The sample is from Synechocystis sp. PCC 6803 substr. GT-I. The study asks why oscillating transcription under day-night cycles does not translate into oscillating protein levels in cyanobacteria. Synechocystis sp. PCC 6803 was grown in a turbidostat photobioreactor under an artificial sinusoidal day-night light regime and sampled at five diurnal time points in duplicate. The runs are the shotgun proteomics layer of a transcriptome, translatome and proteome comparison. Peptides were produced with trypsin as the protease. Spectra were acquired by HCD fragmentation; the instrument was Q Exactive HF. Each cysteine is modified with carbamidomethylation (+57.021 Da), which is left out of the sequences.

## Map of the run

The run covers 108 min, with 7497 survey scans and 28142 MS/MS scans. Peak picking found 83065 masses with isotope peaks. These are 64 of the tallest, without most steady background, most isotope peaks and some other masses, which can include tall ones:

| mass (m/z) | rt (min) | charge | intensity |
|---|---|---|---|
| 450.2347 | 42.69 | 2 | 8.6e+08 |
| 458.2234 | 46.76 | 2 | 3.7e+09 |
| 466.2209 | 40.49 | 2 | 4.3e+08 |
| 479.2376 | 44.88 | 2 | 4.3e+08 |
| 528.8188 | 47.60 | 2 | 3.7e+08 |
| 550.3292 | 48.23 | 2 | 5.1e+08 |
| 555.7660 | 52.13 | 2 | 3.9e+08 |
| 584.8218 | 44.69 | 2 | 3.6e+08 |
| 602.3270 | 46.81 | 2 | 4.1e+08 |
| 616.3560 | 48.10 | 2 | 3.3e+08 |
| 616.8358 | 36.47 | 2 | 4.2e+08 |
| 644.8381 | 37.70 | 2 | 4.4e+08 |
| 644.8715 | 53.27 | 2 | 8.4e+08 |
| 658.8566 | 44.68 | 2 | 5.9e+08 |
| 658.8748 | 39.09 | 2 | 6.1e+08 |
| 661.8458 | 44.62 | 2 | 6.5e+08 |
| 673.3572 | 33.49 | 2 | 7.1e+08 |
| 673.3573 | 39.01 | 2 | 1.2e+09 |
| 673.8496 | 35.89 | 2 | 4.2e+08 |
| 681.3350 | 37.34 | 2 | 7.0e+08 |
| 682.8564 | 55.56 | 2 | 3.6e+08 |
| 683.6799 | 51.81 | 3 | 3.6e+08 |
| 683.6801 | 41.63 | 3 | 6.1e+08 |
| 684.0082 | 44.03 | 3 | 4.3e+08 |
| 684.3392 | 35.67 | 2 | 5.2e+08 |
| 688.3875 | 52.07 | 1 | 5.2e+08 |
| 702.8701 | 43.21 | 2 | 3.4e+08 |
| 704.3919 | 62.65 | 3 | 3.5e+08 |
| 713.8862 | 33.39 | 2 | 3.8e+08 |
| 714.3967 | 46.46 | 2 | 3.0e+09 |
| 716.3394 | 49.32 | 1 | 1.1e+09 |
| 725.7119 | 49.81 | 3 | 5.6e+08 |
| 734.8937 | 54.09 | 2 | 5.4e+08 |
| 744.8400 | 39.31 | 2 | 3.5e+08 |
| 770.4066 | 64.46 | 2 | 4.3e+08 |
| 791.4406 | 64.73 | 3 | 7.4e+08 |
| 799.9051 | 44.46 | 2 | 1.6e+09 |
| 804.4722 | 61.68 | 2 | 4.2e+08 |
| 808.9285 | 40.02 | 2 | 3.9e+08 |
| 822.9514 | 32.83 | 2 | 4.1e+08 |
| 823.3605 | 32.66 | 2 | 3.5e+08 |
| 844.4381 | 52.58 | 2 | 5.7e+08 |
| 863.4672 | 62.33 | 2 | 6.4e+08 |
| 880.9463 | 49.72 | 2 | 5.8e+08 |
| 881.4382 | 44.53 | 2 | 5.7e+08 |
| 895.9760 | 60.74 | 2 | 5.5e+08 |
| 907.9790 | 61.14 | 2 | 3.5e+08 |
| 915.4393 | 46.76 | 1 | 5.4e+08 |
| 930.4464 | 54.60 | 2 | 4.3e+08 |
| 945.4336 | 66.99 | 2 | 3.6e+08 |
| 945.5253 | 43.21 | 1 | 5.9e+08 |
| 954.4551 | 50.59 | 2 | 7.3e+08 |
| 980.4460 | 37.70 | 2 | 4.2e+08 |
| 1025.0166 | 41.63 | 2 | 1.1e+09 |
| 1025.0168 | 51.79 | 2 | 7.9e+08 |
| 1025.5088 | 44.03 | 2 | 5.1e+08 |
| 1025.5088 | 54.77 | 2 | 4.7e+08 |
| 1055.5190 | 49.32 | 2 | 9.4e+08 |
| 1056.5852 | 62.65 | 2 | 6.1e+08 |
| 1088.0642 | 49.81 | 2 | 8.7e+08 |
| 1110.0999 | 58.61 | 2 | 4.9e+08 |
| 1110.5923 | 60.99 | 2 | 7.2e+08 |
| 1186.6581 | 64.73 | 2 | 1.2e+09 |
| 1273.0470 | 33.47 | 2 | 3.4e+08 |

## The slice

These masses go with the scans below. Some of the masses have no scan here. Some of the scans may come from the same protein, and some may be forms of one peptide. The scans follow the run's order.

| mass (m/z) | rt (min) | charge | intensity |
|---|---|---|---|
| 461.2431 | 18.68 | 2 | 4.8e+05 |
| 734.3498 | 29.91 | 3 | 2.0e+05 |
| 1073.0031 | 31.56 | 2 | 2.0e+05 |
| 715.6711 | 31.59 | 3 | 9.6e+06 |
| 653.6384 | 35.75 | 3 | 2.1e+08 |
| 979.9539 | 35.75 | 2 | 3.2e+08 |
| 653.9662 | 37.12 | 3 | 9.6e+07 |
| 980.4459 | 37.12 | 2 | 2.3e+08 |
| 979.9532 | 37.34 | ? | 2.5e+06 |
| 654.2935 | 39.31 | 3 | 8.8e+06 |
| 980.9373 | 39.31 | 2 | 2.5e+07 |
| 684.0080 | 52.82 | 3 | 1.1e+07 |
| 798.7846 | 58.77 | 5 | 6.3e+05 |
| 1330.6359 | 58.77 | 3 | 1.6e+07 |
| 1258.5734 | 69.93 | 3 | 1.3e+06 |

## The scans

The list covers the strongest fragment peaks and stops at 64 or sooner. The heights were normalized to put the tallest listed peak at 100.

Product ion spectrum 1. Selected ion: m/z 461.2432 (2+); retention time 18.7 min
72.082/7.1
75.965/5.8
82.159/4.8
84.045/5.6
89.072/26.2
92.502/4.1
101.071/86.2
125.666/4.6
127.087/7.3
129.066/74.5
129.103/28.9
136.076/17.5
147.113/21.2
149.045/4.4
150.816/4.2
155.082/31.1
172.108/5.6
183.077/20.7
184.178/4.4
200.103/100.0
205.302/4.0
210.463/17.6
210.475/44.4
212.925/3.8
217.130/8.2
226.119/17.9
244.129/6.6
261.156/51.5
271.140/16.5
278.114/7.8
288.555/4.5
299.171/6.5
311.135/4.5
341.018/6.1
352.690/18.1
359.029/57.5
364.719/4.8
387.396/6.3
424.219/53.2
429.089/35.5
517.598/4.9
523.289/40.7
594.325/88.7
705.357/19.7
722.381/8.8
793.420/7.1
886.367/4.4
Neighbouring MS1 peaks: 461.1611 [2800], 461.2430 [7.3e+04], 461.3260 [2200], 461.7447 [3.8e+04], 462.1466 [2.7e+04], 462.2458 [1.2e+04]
Proposed peptides:
1) GAAQAVYNK, secure
Source protein: C-phycocyanin alpha subunit (cpcA, Q54715)
Annotated peaks: immonium V 72.082, immonium Q-17 84.045, a2 101.071, b2 129.066, y1-18 129.103, immonium Y 136.076, y1 147.113, a3 172.108, b3 200.103, y2-17 244.129, y2 261.156, int AAQ 271.140, int YN 278.114, int QAV 299.171, b4-17 311.135, y3 424.219, y4 523.289, y5 594.325, y6-17 705.357, y6 722.381, y7 793.420

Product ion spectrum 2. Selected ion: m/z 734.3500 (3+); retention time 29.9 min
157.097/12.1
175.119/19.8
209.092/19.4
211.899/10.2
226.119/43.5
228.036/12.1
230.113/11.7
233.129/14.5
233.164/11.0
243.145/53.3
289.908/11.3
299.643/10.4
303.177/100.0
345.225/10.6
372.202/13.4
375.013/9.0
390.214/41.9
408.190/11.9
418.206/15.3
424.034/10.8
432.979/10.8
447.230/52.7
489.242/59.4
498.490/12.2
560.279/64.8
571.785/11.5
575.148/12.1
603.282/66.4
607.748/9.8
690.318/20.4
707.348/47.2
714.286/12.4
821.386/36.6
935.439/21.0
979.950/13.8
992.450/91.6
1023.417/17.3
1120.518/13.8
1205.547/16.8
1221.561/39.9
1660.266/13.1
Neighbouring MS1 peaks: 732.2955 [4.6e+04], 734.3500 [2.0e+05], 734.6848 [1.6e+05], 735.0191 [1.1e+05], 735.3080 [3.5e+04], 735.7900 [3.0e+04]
Proposed peptides:
1) NKFPYTTQTQGNNFAADQR, secure
Source protein: C-phycocyanin alpha subunit (cpcA, Q54715)
Annotated peaks: y1 175.119, b2-17 226.119, int TQ 230.113, b2 243.145, y2 303.177, b3-18 372.202, b3 390.214, int FPY 408.190, y3 418.206, y4 489.242, y5 560.279, y6-17 690.318, y6 707.348, y7 821.386, y8 935.439, y17(2+) 979.950, y9 992.450, y10 1120.518, y11 1221.561

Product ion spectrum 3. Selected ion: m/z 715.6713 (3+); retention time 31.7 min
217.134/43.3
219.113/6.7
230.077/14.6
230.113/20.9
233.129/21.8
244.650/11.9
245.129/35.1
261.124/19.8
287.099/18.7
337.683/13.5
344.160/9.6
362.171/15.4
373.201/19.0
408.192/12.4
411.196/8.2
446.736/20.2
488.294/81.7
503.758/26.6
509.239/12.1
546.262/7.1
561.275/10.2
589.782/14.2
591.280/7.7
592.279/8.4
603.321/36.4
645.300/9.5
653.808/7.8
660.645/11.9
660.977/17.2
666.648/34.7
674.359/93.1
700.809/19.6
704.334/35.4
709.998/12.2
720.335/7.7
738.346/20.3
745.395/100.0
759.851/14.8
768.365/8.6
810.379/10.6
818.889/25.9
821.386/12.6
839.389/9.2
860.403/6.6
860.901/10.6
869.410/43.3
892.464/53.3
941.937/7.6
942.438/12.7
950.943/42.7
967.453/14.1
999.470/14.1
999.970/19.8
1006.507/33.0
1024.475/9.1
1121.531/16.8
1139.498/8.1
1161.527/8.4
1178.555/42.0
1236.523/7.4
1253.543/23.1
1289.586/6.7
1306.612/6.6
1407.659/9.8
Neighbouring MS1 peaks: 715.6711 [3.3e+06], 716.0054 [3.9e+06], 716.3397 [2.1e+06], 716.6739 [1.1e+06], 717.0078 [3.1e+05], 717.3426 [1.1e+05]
Proposed peptides:
1) FPYTTQTQGN(deam)NFAADQRGK, secure
Source protein: C-phycocyanin alpha subunit (cpcA, Q54715)
Annotated peaks: a2 217.134, int FA 219.113, int N(deam)N 230.077, int TQ 230.113, int PY-28 233.129, y4(2+) 244.650, b2 245.129, int PY 261.124, int GN(deam)N 287.099, y6(2+) 337.683, int PYT-18 344.160, int PYT 362.171, y7(2+) 373.201, b3 408.192, y8(2+) 446.736, y4 488.294, y9(2+) 503.758, b4 509.239, y10(2+) 561.275, y11(2+) 589.782, int PYTTQ 591.280, b5-18 592.279, y5 603.321, y12-17(2+) 645.300, y12(2+) 653.808, y18(3+) 666.648, y6 674.359, y13(2+) 704.334, p-17(3+) 709.998, b6-18 720.335, b6 738.346, y7 745.395, y14-17(2+) 759.851, y14(2+) 768.365, y15-17(2+) 810.379, y15(2+) 818.889, b7-18 821.386, b7 839.389, y16-18(2+) 860.403, y16-17(2+) 860.901, y16(2+) 869.410, y8 892.464, y17-18(2+) 941.937, y17-17(2+) 942.438, y17(2+) 950.943, b8 967.453, y18(2+) 999.470, y18(2+) iso1 999.970, y9 1006.507, b9 1024.475, y10 1121.531, b10 1139.498, y11-17 1161.527, y11 1178.555, b11-17 1236.523, b11 1253.543, y12-17 1289.586, y12 1306.612, y13 1407.659

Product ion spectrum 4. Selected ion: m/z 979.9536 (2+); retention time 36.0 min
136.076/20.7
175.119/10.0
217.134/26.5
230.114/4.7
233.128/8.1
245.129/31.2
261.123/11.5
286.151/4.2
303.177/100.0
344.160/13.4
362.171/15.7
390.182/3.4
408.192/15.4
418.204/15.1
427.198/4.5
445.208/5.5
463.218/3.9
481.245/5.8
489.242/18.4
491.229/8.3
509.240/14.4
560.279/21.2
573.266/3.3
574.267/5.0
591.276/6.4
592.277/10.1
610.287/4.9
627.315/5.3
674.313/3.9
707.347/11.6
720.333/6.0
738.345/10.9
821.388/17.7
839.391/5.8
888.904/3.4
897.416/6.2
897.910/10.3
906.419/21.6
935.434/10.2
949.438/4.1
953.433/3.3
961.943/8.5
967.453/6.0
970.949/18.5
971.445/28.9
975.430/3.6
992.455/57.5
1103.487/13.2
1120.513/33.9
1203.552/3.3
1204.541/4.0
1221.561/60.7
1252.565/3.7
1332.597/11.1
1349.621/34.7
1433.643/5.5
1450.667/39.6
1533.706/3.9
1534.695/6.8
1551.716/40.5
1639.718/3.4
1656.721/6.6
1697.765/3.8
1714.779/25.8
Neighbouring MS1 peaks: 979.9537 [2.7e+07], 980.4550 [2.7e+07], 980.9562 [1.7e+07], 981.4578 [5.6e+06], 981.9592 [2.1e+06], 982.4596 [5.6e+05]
Relative to scan 2, the neutral mass is about 242.14 Da lighter. Shared peaks include scan 2's y4, y5, y6, y7, y8, y9, y10 and y11.
Proposed peptides:
1) FPYTTQTQGNNFAADQR, secure
Source protein: C-phycocyanin alpha subunit (cpcA, Q54715)
Annotated peaks: immonium Y 136.076, y1 175.119, a2 217.134, int TQ 230.114, int PY-28 233.128, b2 245.129, int PY 261.123, y2-17 286.151, y2 303.177, int PYT-18 344.160, int PYT 362.171, b3-18 390.182, b3 408.192, y3 418.204, int PYTT 463.218, a4 481.245, y4 489.242, b4-18 491.229, b4 509.240, y5 560.279, int PYTTQ 591.276, b5-18 592.277, b5 610.287, y6 707.347, b6-18 720.333, b6 738.345, y7 821.388, b7 839.391, y16-18(2+) 897.416, y16-17(2+) 897.910, y16(2+) 906.419, y8 935.434, b8-18 949.438, b8 967.453, p-18(2+) 970.949, p-17(2+) 971.445, y9-17 975.430, y9 992.455, y10-17 1103.487, y10 1120.513, y11-18 1203.552, y11-17 1204.541, y11 1221.561, b11 1252.565, y12-17 1332.597, y12 1349.621, y13-17 1433.643, y13 1450.667, y14-18 1533.706, y14-17 1534.695, y14 1551.716, b15 1656.721, y15-17 1697.765, y15 1714.779

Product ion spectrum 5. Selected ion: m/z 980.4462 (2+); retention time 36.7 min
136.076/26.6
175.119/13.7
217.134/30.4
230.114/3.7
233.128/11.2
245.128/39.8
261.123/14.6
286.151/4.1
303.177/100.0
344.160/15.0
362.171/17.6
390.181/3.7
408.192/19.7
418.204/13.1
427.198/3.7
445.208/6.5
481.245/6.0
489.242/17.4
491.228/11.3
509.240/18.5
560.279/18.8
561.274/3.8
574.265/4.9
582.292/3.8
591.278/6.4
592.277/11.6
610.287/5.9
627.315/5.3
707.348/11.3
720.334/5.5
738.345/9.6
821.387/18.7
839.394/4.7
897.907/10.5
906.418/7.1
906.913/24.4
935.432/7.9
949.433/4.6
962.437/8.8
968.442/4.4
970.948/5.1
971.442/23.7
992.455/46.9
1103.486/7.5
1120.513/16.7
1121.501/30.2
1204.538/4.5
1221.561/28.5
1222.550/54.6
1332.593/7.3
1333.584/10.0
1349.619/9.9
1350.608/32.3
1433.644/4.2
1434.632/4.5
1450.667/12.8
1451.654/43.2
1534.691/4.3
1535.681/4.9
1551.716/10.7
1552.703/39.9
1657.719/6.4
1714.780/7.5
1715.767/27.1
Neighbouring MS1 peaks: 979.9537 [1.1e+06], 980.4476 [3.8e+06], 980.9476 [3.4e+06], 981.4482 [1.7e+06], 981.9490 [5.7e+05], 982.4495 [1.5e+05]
Relative to scan 4, the neutral mass is about 0.99 Da heavier. Recurring here: scan 4's y2, y3, y4, y5, y6, y7, y8 and y9. Moved by the same mass: scan 4's b8 to 968.442, b15 to 1657.719, y10 to 1121.501, y11 to 1222.550, y12 to 1350.608.
Proposed peptides:
1) FPYTTQTQ(deam)GNNFAADQR, secure
Source protein: C-phycocyanin alpha subunit (cpcA, Q54715)
Annotated peaks: immonium Y 136.076, y1 175.119, a2 217.134, int TQ 230.114, int PY-28 233.128, b2 245.128, int PY 261.123, y2-17 286.151, y2 303.177, int PYT-18 344.160, int PYT 362.171, b3-18 390.181, b3 408.192, y3 418.204, a4 481.245, y4 489.242, b4-18 491.228, b4 509.240, y5 560.279, a5 582.292, int PYTTQ 591.278, b5-18 592.277, b5 610.287, y6 707.348, b6-18 720.334, b6 738.345, y7 821.387, b7 839.394, y16-18(2+) 897.907, y16(2+) 906.913, y8 935.432, b8 968.442, p-18(2+) 971.442, y9 992.455, y10-18 1103.486, y10 1121.501, y11-18 1204.538, y11 1222.550, y12-18 1332.593, y12-17 1333.584, y12 1350.608, y13-18 1433.644, y13-17 1434.632, y13 1451.654, y14-18 1534.691, y14-17 1535.681, y14 1552.703, b15 1657.719, y15 1715.767

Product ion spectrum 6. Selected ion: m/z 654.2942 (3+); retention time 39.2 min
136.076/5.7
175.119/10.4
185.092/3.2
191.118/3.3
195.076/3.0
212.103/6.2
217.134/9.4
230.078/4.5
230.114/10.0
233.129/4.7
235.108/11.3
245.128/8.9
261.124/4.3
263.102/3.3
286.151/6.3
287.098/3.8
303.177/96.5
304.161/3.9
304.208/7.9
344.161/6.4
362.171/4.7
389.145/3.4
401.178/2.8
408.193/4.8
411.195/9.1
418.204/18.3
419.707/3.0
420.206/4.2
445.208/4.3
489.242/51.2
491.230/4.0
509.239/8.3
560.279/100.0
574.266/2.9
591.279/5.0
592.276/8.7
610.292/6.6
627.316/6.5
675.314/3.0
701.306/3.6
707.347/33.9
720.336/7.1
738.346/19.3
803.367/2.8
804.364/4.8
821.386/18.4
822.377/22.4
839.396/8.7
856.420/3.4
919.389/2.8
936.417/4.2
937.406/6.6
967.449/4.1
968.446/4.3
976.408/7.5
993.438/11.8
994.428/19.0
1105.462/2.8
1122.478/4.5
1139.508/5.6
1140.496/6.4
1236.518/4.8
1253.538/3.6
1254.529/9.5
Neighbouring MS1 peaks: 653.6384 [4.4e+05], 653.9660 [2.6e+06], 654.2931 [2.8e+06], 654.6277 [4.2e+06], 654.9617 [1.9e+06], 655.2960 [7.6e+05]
Relative to scan 5, this peptide measures about 0.98 Da heavier. Shared peaks include scan 5's b6, b7, y1, y2, y3, y4, y5 and y6. Shifted by that mass: scan 5's y7 to 822.377, y10 to 1122.478.
Proposed peptides:
1) FPYTTQTQGN(deam)N(deam)FAADQR, probable
Source protein: C-phycocyanin alpha subunit (cpcA, Q54715)
Annotated peaks: immonium Y 136.076, y1 175.119, int TQ-18 212.103, a2 217.134, int TQ 230.114, int PY-28 233.129, int N(deam)F-28 235.108, b2 245.128, int PY 261.124, int N(deam)F 263.102, y2-17 286.151, y2 303.177, int PYT-18 344.161, int PYT 362.171, y3-17 401.178, b3 408.193, y3 418.204, y4 489.242, b4-18 491.230, b4 509.239, y5 560.279, int PYTTQ 591.279, b5-18 592.276, b5 610.292, y6 707.347, b6-18 720.336, b6 738.346, y7-18 804.364, b7-18 821.386, y7 822.377, b7 839.396, y8-18 919.389, y8 937.406, b8 967.449, b8 iso1 968.446, y9-18 976.408, y9 994.428, y10-17 1105.462, y10 1122.478, b10 1139.508, b11-18 1236.518, b11 1254.529

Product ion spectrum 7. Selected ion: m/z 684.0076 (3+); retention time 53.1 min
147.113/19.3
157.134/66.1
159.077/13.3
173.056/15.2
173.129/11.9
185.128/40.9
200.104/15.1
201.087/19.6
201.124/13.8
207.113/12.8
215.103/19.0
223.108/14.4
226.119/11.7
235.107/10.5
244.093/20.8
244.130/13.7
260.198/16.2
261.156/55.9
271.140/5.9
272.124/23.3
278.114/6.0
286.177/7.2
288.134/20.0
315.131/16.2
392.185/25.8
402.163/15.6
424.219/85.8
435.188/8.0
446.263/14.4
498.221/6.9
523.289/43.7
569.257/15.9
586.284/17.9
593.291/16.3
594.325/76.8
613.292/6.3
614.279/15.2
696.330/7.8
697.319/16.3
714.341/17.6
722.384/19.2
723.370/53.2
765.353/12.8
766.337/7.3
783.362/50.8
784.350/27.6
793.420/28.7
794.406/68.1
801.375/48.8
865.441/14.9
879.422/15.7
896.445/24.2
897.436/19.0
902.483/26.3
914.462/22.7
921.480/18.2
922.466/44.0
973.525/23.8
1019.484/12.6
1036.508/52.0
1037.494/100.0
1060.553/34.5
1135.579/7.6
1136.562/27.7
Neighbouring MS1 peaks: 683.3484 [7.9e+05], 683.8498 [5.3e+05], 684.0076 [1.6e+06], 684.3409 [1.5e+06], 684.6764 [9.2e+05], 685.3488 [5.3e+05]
Relative to scan 1, the neutral mass is about 1128.53 Da heavier. The peaks in common include that scan's y1, y2, y3, y4 and y5.
Proposed peptides:
1) ALTDNAQSLVN(deam)GAAQ(deam)AVYNK, probable
Source protein: C-phycocyanin alpha subunit (cpcA, Q54715)
Annotated peaks: y1 147.113, a2 157.134, int N(deam)G 173.056, int SL-28 173.129, b2 185.128, int AQ 200.104, int AQ(deam) 201.087, int SL 201.124, int VN(deam) 215.103, int N(deam)GA 244.093, y2-17 244.130, y2 261.156, int VN(deam)G 272.124, int YN 278.114, b3 286.177, int N(deam)GAA 315.131, int TDNA 402.163, y3 424.219, b5-17 498.221, y4 523.289, b6-17 569.257, b6 586.284, y5 594.325, b7-18 696.330, b7-17 697.319, b7 714.341, y6 723.370, b8-18 783.362, b8-17 784.350, y7 794.406, b8 801.375, y8 865.441, b9-18 896.445, b9-17 897.436, b9 914.462, y9 922.466, y10 1037.494, y11 1136.562

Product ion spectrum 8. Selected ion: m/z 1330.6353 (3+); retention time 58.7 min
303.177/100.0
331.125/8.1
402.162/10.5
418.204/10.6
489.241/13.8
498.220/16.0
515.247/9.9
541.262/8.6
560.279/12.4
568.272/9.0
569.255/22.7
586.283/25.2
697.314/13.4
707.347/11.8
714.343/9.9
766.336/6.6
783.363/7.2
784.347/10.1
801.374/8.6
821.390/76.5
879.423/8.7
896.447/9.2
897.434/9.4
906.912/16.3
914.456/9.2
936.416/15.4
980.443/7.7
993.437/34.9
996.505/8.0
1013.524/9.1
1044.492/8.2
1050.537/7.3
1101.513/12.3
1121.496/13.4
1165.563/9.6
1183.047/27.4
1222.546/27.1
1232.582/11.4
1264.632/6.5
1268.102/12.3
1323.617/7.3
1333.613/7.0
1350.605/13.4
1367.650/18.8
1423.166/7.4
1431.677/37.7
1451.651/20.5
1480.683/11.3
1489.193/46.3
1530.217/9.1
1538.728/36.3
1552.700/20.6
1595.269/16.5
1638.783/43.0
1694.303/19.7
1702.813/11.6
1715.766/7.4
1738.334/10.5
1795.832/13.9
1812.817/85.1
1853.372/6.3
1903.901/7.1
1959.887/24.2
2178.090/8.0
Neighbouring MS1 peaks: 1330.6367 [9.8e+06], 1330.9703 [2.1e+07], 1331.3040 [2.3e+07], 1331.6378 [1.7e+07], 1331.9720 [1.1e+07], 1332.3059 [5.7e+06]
Compared with scan 7, the neutral mass is about 1939.88 Da heavier. Shared peaks include scan 7's b6, b7, b8 and b9.
Proposed peptides:
1) ALTDNAQSLVN(deam)GAAQAVYNKFPYTTQTQGN(deam)NFAADQR, secure
Source protein: C-phycocyanin alpha subunit (cpcA, Q54715)
Annotated peaks: y2 303.177, int TDN 331.125, int TDNA 402.162, y3 418.204, y4 489.241, b5-17 498.220, b5 515.247, y5 560.279, b6-18 568.272, b6-17 569.255, b6 586.283, b7-17 697.314, y6 707.347, b7 714.343, b8-18 783.363, b8-17 784.347, b8 801.374, y7 821.390, b9-18 896.447, b9-17 897.434, y16(2+) 906.912, b9 914.456, y8 936.416, y17(2+) 980.443, y9 993.437, b10-17 996.505, b10 1013.524, y18(2+) 1044.492, y19(2+) 1101.513, y10 1121.496, y20(2+) 1183.047, y11 1222.546, y21(2+) 1232.582, y22(2+) 1268.102, y23-17(2+) 1323.617, y12 1350.605, y24(2+) 1367.650, y26-17(2+) 1423.166, y26(2+) 1431.677, y13 1451.651, y27-17(2+) 1480.683, y27(2+) 1489.193, y28-17(2+) 1530.217, y28(2+) 1538.728, y14 1552.700, y29(2+) 1595.269, y30(2+) 1638.783, y31-17(2+) 1694.303, y31(2+) 1702.813, y15 1715.766, y32(2+) 1738.334, y16 1812.817, y17 1959.887, b21 2178.090

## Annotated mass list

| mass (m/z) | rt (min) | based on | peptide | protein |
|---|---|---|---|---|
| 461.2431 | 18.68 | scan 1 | GAAQAVYNK | cpcA |
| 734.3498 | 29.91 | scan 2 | NKFPYTTQTQGNNFAADQR | cpcA |
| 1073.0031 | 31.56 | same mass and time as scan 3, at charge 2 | FPYTTQTQGN(deam)NFAADQRGK | cpcA |
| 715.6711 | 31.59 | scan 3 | FPYTTQTQGN(deam)NFAADQRGK | cpcA |
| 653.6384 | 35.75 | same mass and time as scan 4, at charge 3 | FPYTTQTQGNNFAADQR | cpcA |
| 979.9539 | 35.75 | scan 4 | FPYTTQTQGNNFAADQR | cpcA |
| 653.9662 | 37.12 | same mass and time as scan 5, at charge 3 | FPYTTQTQ(deam)GNNFAADQR | cpcA |
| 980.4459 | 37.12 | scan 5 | FPYTTQTQ(deam)GNNFAADQR | cpcA |
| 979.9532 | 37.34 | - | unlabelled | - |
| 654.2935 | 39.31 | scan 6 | FPYTTQTQGN(deam)N(deam)FAADQR | cpcA |
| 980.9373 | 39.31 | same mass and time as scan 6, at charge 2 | FPYTTQTQGN(deam)N(deam)FAADQR | cpcA |
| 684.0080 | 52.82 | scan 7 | ALTDNAQSLVN(deam)GAAQ(deam)AVYNK | cpcA |
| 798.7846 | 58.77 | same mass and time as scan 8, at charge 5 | ALTDNAQSLVN(deam)GAAQAVYNKFPYTTQTQGN(deam)NFAADQR | cpcA |
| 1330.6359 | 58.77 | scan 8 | ALTDNAQSLVN(deam)GAAQAVYNKFPYTTQTQGN(deam)NFAADQR | cpcA |
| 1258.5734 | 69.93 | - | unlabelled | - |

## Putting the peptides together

- Scans 1, 2, 3, 4, 5, 6, 7 and 8: 6 peptides of C-phycocyanin alpha subunit (cpcA, Q54715). These scans cover residues 43-81 of its 162 residues.